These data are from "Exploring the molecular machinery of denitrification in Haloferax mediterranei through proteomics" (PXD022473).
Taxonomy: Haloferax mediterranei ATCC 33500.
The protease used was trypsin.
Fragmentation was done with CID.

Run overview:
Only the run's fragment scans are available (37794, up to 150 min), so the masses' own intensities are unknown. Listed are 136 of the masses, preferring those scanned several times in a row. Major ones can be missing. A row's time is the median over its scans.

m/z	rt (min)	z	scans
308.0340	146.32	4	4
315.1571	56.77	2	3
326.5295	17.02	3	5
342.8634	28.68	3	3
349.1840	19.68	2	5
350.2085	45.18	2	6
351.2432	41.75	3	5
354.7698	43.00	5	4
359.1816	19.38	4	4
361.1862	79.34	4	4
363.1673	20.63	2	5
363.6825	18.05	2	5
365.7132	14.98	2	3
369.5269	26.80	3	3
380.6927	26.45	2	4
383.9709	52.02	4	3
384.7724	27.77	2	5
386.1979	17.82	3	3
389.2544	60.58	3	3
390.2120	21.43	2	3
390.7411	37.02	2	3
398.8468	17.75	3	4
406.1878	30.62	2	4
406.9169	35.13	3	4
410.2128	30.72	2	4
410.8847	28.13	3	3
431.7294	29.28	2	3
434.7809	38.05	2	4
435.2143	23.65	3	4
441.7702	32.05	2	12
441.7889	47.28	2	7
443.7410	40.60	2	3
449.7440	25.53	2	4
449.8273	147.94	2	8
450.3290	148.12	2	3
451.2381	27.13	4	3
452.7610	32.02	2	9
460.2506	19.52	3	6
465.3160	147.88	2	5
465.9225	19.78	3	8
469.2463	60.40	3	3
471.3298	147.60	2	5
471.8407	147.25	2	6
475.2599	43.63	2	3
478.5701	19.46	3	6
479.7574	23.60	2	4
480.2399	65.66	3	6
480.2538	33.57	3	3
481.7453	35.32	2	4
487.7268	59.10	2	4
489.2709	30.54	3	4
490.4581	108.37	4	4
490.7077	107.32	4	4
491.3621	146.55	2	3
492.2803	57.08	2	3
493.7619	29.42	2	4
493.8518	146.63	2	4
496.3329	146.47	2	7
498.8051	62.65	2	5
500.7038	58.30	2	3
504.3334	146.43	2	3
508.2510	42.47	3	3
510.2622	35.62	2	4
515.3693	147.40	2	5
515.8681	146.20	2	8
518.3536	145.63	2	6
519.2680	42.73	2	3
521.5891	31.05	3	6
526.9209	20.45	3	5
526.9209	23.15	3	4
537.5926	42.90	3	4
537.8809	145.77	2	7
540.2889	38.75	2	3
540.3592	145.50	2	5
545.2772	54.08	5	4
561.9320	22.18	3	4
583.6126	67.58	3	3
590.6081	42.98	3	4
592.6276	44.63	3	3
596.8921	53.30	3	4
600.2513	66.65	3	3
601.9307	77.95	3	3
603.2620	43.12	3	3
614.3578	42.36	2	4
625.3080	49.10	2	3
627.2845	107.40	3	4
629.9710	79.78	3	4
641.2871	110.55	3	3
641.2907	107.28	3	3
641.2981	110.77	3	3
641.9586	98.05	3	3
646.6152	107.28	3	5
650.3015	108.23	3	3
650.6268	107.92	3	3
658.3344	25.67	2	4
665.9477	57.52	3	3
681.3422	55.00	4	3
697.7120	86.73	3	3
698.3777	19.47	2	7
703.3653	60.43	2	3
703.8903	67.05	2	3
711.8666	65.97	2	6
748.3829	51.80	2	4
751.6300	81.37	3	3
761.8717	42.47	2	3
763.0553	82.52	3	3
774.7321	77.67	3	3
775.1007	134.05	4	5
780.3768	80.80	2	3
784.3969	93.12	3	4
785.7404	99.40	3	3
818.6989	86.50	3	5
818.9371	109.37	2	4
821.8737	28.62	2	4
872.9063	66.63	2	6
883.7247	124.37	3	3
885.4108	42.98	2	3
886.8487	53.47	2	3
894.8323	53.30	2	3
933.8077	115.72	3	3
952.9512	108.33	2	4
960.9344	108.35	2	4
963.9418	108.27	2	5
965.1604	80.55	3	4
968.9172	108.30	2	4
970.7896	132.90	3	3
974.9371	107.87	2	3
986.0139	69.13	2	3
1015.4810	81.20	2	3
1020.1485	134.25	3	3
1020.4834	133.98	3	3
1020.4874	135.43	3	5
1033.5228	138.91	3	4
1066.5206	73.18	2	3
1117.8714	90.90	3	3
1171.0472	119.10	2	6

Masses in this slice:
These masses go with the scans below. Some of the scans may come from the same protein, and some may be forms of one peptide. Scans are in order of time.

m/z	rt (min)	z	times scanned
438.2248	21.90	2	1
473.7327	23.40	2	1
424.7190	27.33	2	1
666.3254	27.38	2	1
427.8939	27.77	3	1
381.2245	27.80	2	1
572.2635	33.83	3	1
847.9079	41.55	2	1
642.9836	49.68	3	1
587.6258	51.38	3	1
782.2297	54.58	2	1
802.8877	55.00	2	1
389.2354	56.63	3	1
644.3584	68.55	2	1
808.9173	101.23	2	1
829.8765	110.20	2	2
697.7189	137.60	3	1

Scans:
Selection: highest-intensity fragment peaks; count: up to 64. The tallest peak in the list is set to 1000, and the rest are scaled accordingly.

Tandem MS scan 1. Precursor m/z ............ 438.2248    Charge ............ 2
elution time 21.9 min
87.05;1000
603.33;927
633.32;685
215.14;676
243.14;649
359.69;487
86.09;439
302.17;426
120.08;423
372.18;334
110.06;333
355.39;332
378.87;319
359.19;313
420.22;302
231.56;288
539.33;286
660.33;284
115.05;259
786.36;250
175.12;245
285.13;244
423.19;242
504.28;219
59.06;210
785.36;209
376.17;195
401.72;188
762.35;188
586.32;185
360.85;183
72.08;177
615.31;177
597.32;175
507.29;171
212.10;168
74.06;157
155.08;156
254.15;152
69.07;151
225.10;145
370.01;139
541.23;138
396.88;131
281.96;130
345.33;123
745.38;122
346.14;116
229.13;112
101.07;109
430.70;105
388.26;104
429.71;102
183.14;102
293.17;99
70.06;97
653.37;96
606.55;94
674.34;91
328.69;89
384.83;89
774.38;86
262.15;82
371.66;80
Assignments:
m/z 175.12: y1 +R
m/z 262.15: y2 +S
m/z 504.28: y4 +LE
m/z 633.32: y5 +E
m/z 762.35: y6 +E
m/z 243.14: b2 +LE
m/z 372.18: b3 +E
m/z 615.31: y5-H2O
m/z 215.14: a2
m/z 429.71: precursor-NH3 2+
m/z 86.09: immonium L/I
Proposed peptide: LEELESR (medium, 70%)
Protein: Cysteine--tRNA ligase (cysS, I3R3P0), if the peptide is right

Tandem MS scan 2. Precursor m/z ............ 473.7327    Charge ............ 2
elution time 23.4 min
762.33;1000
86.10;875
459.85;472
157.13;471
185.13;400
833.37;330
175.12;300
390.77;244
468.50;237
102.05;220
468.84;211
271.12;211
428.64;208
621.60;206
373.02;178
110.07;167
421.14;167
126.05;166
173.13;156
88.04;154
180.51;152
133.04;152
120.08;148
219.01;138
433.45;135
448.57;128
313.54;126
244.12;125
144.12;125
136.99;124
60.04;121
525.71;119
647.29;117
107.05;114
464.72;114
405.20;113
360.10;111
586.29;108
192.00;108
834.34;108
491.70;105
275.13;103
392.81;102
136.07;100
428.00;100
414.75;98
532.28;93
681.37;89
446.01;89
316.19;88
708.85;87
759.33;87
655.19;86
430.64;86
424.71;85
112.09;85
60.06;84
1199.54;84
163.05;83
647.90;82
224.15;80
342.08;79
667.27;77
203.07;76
Assignments:
m/z 532.28: y4
m/z 762.33: y6 +DD
m/z 833.37: y7 +A
m/z 185.13: b2 +LA
m/z 157.13: a2
m/z 464.72: precursor-H2O 2+
m/z 86.10: immonium L/I
m/z 112.09: immonium R-NH3
Proposed peptide: LADDEIDR (fairly high, 90%)
Protein: DUF2110 family protein (HFX_1188, I3R3U1)

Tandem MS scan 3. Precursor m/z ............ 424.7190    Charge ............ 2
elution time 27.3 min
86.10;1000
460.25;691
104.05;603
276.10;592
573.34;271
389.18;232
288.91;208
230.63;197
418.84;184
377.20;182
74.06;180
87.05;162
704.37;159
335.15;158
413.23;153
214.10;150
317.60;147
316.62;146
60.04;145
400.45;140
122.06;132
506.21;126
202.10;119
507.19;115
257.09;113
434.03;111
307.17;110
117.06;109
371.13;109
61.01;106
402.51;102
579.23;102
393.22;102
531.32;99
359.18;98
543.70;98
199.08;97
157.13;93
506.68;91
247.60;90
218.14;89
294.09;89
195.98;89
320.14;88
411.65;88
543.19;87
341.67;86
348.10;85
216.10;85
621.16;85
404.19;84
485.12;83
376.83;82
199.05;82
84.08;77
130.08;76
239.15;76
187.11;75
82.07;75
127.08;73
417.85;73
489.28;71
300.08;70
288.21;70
Assignments:
m/z 460.25: y4
m/z 230.63: y4 2+
m/z 573.34: y5 +L
m/z 704.37: y6 +M
m/z 276.10: b3 +SGM
m/z 389.18: b4 +L
m/z 60.04: a1
m/z 74.06: immonium T
m/z 86.10: immonium L/I
m/z 104.05: immonium M
Proposed peptide: SGMLPSTR (fairly high, 90%)
Protein: Heat-shock protein Hsp20 (hsp20_2, I3R1P2)

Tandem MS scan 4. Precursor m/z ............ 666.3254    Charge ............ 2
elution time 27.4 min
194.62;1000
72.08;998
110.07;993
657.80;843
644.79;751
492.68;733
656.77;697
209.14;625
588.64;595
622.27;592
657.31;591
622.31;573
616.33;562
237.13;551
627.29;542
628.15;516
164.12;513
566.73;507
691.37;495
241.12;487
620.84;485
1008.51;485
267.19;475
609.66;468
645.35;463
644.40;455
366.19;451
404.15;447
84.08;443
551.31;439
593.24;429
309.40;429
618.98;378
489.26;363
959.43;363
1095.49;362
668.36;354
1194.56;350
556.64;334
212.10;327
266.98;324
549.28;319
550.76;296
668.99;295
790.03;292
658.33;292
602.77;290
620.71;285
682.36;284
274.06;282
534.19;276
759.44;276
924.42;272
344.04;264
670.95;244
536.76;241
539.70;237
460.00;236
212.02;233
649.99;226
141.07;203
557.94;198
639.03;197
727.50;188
Assignments:
m/z 489.26: y4
m/z 1095.49: y9
m/z 1194.56: y10 +V
m/z 237.13: b2 +HV
m/z 627.29: b5 +ENF
m/z 924.42: b8-H2O
m/z 209.14: a2
m/z 657.31: precursor-H2O 2+
m/z 657.80: precursor-NH3 2+
m/z 72.08: immonium V
m/z 110.07: immonium H
Proposed peptide: HVENFTDVNEK (fairly high, 90%)
Protein: Cysteine--tRNA ligase (cysS, I3R3P0)

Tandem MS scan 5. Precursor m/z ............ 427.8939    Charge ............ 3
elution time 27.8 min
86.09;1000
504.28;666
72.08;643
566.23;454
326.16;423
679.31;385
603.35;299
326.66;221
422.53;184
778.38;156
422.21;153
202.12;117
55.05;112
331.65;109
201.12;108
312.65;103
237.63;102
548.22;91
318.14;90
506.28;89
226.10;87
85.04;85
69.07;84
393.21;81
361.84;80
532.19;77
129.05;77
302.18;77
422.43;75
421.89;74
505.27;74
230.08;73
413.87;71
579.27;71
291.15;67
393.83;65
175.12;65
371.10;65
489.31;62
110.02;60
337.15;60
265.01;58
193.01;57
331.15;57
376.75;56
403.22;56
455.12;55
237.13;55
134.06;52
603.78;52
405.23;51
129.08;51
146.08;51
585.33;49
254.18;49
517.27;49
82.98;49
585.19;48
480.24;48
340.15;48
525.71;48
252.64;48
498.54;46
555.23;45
Assignments:
m/z 175.12: y1 +R
m/z 403.22: y3 +VE
m/z 202.12: y3 2+
m/z 504.28: y4 +T
m/z 252.64: y4 2+
m/z 603.35: y5 +V
m/z 302.18: y5 2+
m/z 566.23: b6
m/z 679.31: b7 +I
m/z 778.38: b8 +V
m/z 585.33: y5-H2O
m/z 548.22: b6-H2O
m/z 331.15: b7-H2O 2+
m/z 331.65: b7-NH3 2+
m/z 421.89: precursor-H2O 3+
m/z 422.21: precursor-NH3 3+
m/z 201.12: int VT
m/z 230.08: int ND
m/z 72.08: immonium V
m/z 86.09: immonium L/I
Proposed peptide: AGHANDIVTVER (fairly high, 90%)
Protein: DUF2110 family protein (HFX_1188, I3R3U1)

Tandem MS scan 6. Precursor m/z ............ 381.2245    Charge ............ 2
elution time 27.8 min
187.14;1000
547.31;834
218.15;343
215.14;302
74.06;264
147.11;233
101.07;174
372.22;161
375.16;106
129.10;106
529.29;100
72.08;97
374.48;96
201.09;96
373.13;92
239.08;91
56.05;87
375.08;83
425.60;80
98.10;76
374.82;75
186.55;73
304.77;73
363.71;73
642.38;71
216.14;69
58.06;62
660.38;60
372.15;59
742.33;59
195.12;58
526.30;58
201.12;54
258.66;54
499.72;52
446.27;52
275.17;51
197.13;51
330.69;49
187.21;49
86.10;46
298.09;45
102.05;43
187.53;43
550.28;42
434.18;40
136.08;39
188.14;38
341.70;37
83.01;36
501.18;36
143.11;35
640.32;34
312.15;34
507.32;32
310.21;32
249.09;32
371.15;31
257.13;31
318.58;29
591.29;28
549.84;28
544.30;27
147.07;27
Assignments:
m/z 147.11: y1 +K
m/z 218.15: y2 +A
m/z 446.27: y4 +ID
m/z 547.31: y5 +T
m/z 660.38: y6 +L
m/z 215.14: b2 +TL
m/z 544.30: b5 +TID
m/z 129.10: y1-H2O
m/z 201.12: y2-NH3
m/z 529.29: y5-H2O
m/z 642.38: y6-H2O
m/z 197.13: b2-H2O
m/z 187.14: a2
m/z 372.22: precursor-H2O 2+
m/z 74.06: immonium T
m/z 86.10: immonium L/I
Proposed peptide: TLTIDAK (high, 99%)
Protein: Heat-shock protein Hsp20 (hsp20_2, I3R1P2)

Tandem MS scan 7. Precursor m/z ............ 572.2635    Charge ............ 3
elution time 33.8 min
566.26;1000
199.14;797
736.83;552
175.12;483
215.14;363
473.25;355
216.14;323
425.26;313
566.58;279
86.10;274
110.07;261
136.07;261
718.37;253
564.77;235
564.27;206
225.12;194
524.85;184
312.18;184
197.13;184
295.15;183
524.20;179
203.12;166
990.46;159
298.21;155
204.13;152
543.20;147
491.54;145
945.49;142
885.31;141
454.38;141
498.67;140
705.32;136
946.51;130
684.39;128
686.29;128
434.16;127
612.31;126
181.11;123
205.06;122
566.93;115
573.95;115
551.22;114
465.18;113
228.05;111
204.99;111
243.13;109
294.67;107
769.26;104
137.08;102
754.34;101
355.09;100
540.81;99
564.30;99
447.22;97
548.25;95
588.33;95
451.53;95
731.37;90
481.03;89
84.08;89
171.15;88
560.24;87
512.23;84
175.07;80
Assignments:
m/z 175.12: y1 +R
m/z 312.18: y2 +H
m/z 425.26: y3 +L
m/z 588.33: y4 +Y
m/z 294.67: y4 2+
m/z 990.46: y8
m/z 564.27: y9 2+ +H
m/z 686.29: y11 2+ +DE
m/z 736.83: y12 2+ +T
m/z 243.13: b2 +EL
m/z 295.15: y2-NH3
m/z 225.12: b2-H2O
m/z 215.14: a2
m/z 566.26: precursor-H2O 3+
m/z 566.58: precursor-NH3 3+
m/z 86.10: immonium L/I
m/z 110.07: immonium H
m/z 136.07: immonium Y
m/z 564.77: y9 2+ iso1
Proposed peptide: ELTDEHADSEYLHR (high, 99%)
Protein: Heat-shock protein Hsp20 (hsp20_2, I3R1P2)

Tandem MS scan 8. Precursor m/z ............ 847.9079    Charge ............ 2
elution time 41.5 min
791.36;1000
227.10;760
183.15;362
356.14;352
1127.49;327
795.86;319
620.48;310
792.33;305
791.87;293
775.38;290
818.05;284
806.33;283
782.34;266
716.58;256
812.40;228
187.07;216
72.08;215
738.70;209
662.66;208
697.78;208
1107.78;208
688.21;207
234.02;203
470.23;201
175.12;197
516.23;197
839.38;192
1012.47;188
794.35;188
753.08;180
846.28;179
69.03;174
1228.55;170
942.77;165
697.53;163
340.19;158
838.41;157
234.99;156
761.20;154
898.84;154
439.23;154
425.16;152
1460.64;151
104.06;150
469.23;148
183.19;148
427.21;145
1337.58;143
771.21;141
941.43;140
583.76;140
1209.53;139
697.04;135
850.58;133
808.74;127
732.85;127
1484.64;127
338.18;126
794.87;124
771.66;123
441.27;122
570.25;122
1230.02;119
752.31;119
Assignments:
m/z 175.12: y1 +R
m/z 338.18: y2 +Y
m/z 439.23: y3 +T
m/z 812.40: y7
m/z 941.43: y8 +E
m/z 1012.47: y9 +A
m/z 1127.49: y10 +D
m/z 1484.64: y13 +EEV
m/z 791.36: y14 2+ +P
m/z 340.19: b3 +LPE
m/z 469.23: b4 +E
m/z 1209.53: y11-NH3
m/z 1337.58: y12-H2O
m/z 782.34: y14-H2O 2+
m/z 183.15: a2
m/z 839.38: precursor-NH3 2+
m/z 72.08: immonium V
Proposed peptide: LPEEVDAENTSATYR (fairly high, 90%)
Protein: Heat-shock protein Hsp20 (hsp20_2, I3R1P2)

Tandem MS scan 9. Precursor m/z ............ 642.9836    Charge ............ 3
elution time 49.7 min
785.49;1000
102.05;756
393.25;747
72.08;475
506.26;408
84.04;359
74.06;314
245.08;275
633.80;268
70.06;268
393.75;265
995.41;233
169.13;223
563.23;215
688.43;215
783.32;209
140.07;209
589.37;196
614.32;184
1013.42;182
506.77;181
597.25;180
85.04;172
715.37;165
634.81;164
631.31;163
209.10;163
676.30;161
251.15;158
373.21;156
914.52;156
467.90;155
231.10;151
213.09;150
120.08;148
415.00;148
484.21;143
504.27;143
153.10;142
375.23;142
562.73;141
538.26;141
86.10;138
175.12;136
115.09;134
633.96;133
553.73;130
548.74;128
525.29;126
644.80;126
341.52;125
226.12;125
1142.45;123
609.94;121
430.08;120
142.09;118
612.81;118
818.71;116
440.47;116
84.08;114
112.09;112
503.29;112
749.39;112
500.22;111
Assignments:
m/z 175.12: y1 +R
m/z 375.23: y3 +TV
m/z 589.37: y5 +TI
m/z 688.43: y6 +V
m/z 785.49: y7 +P
m/z 393.25: y7 2+
m/z 914.52: y8 +E
m/z 251.15: b2 +HL
m/z 783.32: b8
m/z 1013.42: b10 +ET
m/z 1142.45: b11 +E
m/z 995.41: b10-H2O
m/z 562.73: b11-H2O 2+
m/z 70.06: immonium P
m/z 72.08: immonium V
m/z 74.06: immonium T
m/z 84.04: immonium E-H2O
m/z 86.10: immonium L/I
m/z 102.05: immonium E
m/z 112.09: immonium R-NH3
Proposed peptide: HLGTDGSDETEPVTITVR (fairly high, 90%)
Protein: Transcriptional regulator (HFX_1760, I3R5F5)

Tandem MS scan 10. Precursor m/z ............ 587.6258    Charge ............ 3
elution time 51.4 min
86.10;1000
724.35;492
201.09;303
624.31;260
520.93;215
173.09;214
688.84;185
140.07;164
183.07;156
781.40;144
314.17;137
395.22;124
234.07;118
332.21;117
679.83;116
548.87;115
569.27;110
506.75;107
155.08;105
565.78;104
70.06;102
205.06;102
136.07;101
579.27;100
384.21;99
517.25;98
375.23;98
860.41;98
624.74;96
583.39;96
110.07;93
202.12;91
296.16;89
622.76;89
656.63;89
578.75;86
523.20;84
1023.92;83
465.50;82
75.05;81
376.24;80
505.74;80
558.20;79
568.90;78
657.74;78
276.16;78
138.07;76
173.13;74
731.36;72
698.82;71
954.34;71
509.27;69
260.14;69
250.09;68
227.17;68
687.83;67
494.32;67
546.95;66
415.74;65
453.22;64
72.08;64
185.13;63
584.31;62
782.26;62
Assignments:
m/z 395.22: y6 2+
m/z 517.25: y8 2+ +ED
m/z 624.31: y10 2+ +LT
m/z 688.84: y11 2+ +E
m/z 724.35: y12 2+ +A
m/z 520.93: y13 3+ +L
m/z 201.09: b2 +EA
m/z 314.17: b3 +L
m/z 679.83: y11-H2O 2+
m/z 183.07: b2-H2O
m/z 296.16: b3-H2O
m/z 173.09: a2
m/z 72.08: immonium V
m/z 86.10: immonium L/I
Proposed peptide: EALAELTEDETVERR (fairly high, 90%)
Protein: Transcriptional regulator (HFX_1760, I3R5F5)

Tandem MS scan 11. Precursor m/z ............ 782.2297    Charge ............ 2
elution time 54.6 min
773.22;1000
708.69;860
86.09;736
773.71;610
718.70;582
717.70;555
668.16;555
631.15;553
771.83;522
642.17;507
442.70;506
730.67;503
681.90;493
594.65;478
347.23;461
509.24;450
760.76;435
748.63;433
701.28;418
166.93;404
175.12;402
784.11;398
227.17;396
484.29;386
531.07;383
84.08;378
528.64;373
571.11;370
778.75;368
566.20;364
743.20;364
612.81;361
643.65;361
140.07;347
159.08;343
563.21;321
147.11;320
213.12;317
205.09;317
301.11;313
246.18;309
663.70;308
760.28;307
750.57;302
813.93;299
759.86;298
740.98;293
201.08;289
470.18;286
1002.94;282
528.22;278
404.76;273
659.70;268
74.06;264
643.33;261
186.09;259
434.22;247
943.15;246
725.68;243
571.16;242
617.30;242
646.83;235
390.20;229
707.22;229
Assignments: none
Proposed peptide: not identified

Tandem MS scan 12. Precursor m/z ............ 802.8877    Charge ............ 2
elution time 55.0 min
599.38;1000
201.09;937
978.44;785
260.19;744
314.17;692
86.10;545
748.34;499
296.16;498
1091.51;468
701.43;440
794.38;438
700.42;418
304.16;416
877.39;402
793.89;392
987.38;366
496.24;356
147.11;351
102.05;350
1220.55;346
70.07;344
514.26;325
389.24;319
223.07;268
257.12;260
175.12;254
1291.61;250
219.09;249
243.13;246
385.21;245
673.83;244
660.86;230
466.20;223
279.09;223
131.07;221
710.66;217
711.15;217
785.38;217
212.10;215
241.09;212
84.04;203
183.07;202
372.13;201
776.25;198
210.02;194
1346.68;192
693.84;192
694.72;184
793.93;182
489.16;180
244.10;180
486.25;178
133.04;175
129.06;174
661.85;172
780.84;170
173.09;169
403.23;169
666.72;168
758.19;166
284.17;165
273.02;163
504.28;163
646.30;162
Against scan 10, this peptide measures about 156.09 Da lighter. Shared peaks include that scan's b2 and b3. Moved by the same mass, divided by the ion's charge: scan 10's y12 2+ to 646.30 (y11 2+ here).
Assignments:
m/z 175.12: y1 +R
m/z 304.16: y2 +E
m/z 403.23: y3 +V
m/z 504.28: y4 +T
m/z 748.34: y6 +DE
m/z 877.39: y7 +E
m/z 978.44: y8 +T
m/z 1091.51: y9 +L
m/z 1220.55: y10 +E
m/z 1291.61: y11 +A
m/z 646.30: y11 2+
m/z 201.09: b2 +EA
m/z 314.17: b3 +L
m/z 385.21: b4 +A
m/z 514.26: b5 +E
m/z 693.84: y12-H2O 2+
m/z 296.16: b3-H2O
m/z 496.24: b5-H2O
m/z 102.05: a1
m/z 173.09: a2
m/z 486.25: a5
m/z 793.89: precursor-H2O 2+
m/z 794.38: precursor-NH3 2+
m/z 243.13: int EL
m/z 84.04: immonium E-H2O
m/z 86.10: immonium L/I
Proposed peptide: EALAELTEDETVER (high, 99%)
Protein: Transcriptional regulator (HFX_1760, I3R5F5)

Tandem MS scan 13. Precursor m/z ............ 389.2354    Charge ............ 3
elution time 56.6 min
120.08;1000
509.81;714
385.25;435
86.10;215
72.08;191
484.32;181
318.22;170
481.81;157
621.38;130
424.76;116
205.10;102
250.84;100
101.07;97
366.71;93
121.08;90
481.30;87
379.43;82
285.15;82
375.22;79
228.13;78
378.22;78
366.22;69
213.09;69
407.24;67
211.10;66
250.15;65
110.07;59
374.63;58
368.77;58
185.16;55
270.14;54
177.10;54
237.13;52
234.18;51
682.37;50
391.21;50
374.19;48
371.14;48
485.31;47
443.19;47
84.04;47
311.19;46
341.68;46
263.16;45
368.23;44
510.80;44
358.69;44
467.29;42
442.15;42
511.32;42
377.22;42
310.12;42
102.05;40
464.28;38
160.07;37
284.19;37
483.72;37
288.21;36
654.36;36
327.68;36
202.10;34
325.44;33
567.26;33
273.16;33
Assignments:
m/z 288.21: y2 +LR
m/z 385.25: y3 +P
m/z 484.32: y4 +V
m/z 621.38: y5 +H
m/z 311.19: y5 2+
m/z 375.22: y6 2+ +Q
m/z 424.76: y7 2+ +V
m/z 481.30: y8 2+ +L
m/z 509.81: y9 2+ +G
m/z 205.10: b2 +FG
m/z 682.37: b6
m/z 391.21: b7 2+ +V
m/z 368.23: y3-NH3
m/z 467.29: y4-NH3
m/z 366.71: y6-NH3 2+
m/z 237.13: int HV
m/z 72.08: immonium V
m/z 86.10: immonium L/I
m/z 101.07: immonium Q
m/z 110.07: immonium H
m/z 120.08: immonium F
m/z 121.08: immonium F iso1
Proposed peptide: FGLVQHVPLR (high, 99%)
Protein: DUF2110 family protein (HFX_1188, I3R3U1)

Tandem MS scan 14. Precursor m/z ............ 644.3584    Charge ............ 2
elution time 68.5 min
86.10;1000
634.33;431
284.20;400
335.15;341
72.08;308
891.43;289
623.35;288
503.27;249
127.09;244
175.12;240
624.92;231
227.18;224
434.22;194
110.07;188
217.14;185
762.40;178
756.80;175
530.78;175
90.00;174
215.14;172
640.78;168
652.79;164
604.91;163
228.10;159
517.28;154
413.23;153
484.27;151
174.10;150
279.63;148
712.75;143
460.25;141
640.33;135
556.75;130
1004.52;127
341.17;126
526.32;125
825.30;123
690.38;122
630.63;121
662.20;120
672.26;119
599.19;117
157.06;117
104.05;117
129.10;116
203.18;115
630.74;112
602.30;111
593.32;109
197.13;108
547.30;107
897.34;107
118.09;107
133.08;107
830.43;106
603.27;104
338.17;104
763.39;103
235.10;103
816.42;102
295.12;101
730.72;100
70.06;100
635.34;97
Assignments:
m/z 175.12: y1 +R
m/z 335.15: y2 +C[Carbamidomethyl]
m/z 434.22: y3 +V
m/z 547.30: y4 +I
m/z 634.33: y5 +S
m/z 762.40: y6 +Q
m/z 891.43: y7 +E
m/z 1004.52: y8 +L
m/z 284.20: b3 +LGL
m/z 526.32: b5 +LE
m/z 635.34: precursor-H2O 2+
m/z 72.08: immonium V
m/z 86.10: immonium L/I
Proposed peptide: LGLLEQSIVC[Carbamidomethyl]R (high, 99%)
Protein: DUF2110 family protein (HFX_1188, I3R3U1)

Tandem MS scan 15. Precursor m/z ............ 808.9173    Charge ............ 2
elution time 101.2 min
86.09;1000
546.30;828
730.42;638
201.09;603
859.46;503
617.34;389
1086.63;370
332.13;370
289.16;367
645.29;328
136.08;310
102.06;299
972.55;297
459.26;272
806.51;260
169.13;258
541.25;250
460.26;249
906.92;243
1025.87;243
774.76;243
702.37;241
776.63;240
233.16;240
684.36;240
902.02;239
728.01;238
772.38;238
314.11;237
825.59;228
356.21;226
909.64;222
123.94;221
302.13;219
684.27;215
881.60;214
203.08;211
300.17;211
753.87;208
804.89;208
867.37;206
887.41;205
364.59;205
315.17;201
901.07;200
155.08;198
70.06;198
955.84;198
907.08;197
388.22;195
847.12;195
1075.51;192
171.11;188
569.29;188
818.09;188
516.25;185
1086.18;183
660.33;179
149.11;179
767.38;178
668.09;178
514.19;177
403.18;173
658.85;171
Assignments:
m/z 289.16: y2 +NR
m/z 388.22: y3 +V
m/z 459.26: y4 +A
m/z 546.30: y5 +S
m/z 617.34: y6 +A
m/z 730.42: y7 +L
m/z 859.46: y8 +E
m/z 972.55: y9 +L
m/z 201.09: b2 +EA
m/z 332.13: b3 +M
m/z 645.29: b6 +AEL
m/z 887.41: b8 +LE
m/z 314.11: b3-H2O
m/z 514.19: b5-H2O
m/z 102.06: a1
m/z 86.09: immonium L/I
Proposed peptide: EAMAELLELASAVNR (high, 99%)
Protein: Cysteine--tRNA ligase (cysS, I3R3P0)

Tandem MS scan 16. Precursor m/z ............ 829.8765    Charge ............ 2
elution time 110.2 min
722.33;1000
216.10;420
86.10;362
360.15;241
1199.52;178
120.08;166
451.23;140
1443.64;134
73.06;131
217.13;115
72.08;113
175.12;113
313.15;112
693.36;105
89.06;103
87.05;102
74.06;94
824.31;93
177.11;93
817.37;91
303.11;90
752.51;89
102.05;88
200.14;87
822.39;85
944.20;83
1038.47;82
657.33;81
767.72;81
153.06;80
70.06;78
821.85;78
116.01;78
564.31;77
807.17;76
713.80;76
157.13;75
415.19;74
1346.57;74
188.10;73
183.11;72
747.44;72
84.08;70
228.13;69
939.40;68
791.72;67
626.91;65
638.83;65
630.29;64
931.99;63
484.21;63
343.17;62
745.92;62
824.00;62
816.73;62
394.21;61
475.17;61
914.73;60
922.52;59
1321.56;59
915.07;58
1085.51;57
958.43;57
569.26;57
Assignments:
m/z 175.12: y1 +R
m/z 451.23: y3 +FE
m/z 564.31: y4 +L
m/z 693.36: y5 +E
m/z 822.39: y6 +E
m/z 1199.52: y9 +DDF
m/z 1346.57: y10 +F
m/z 1443.64: y11 +P
m/z 722.33: y11 2+
m/z 216.10: b2 +TN
m/z 313.15: b3 +P
m/z 713.80: y11-NH3 2+
m/z 188.10: a2
m/z 360.15: int PFD
m/z 70.06: immonium P
m/z 86.10: immonium L/I
m/z 87.05: immonium N
m/z 102.05: immonium E
m/z 120.08: immonium F
Proposed peptide: TNPFDDFEELFER (high, 99%)
Protein: Heat-shock protein Hsp20 (hsp20_2, I3R1P2)

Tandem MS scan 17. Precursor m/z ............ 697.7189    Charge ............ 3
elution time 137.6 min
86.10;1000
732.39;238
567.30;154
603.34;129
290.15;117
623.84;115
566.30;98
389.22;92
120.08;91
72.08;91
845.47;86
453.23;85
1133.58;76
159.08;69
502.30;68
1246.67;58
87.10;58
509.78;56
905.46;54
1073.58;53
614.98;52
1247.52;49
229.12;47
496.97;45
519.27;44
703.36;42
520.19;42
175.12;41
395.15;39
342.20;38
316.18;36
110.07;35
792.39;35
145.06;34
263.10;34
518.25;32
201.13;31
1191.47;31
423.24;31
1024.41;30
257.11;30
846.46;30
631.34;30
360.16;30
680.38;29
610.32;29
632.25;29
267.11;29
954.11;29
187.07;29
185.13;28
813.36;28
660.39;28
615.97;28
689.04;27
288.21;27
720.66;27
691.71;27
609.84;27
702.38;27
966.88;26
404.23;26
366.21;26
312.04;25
Assignments:
m/z 175.12: y1 +R
m/z 290.15: y2 +D
m/z 389.22: y3 +V
m/z 502.30: y4 +L
m/z 603.34: y5 +T
m/z 732.39: y6 +E
m/z 845.47: y7 +I
m/z 423.24: y7 2+
m/z 1073.58: y9 +DL
m/z 566.30: b5
m/z 792.39: b7 +PE
m/z 905.46: b8 +I
m/z 453.23: b8 2+
m/z 509.78: b9 2+ +I
m/z 1133.58: b10 +D
m/z 567.30: b10 2+
m/z 1246.67: b11 +L
m/z 623.84: b11 2+
m/z 680.38: b12 2+ +I
m/z 691.71: precursor-H2O 3+
m/z 229.12: int ID
m/z 342.20: int IID
m/z 72.08: immonium V
m/z 86.10: immonium L/I
m/z 110.07: immonium H
m/z 87.10: immonium L/I iso1
Proposed peptide: VSEHIPEIIDLIETLVDR (high, 99%)
Protein: Cysteine--tRNA ligase (cysS, I3R3P0)

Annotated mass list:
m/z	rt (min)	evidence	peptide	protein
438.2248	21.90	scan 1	LEELESR (uncertain)	cysS, if the peptide is right
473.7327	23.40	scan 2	LADDEIDR	DUF2110 family protein (I3R3U1)
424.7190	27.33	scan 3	SGMLPSTR	Heat-shock protein Hsp20 (I3R1P2)
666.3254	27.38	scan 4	HVENFTDVNEK	cysS
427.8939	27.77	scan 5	AGHANDIVTVER	DUF2110 family protein (I3R3U1)
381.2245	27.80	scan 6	TLTIDAK	Heat-shock protein Hsp20 (I3R1P2)
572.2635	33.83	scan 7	ELTDEHADSEYLHR	Heat-shock protein Hsp20 (I3R1P2)
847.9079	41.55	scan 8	LPEEVDAENTSATYR	Heat-shock protein Hsp20 (I3R1P2)
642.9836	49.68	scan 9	HLGTDGSDETEPVTITVR	Transcriptional regulator (I3R5F5)
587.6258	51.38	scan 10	EALAELTEDETVERR	Transcriptional regulator (I3R5F5)
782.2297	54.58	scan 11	unknown	-
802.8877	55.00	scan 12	EALAELTEDETVER	Transcriptional regulator (I3R5F5)
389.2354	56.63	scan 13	FGLVQHVPLR	DUF2110 family protein (I3R3U1)
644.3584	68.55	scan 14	LGLLEQSIVC[Carbamidomethyl]R	DUF2110 family protein (I3R3U1)
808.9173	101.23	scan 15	EAMAELLELASAVNR	cysS
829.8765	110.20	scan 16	TNPFDDFEELFER	Heat-shock protein Hsp20 (I3R1P2)
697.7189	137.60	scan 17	VSEHIPEIIDLIETLVDR	cysS

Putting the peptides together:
- Scans 2, 5, 13 and 14: 4 peptides of DUF2110 family protein (HFX_1188, I3R3U1). These scans cover residues 121-130, 142-149 and 177-199 of its 225 residues.
- Scans 3, 6, 7, 8 and 16: 5 peptides of Heat-shock protein Hsp20 (hsp20_2, I3R1P2). These scans cover residues 5-17, 32-39, 76-82, 84-97 and 110-124 of its 148 residues.
- Scans 4, 15 and 17: 3 peptides of Cysteine--tRNA ligase (cysS, I3R3P0). These scans cover residues 63-73, 116-133 and 387-401 of its 494 residues. Scan 1 may belong here too.
- Scans 9, 10 and 12: 3 peptides of Transcriptional regulator (HFX_1760, I3R5F5). These scans cover residues 77-91 and 134-151 of its 153 residues.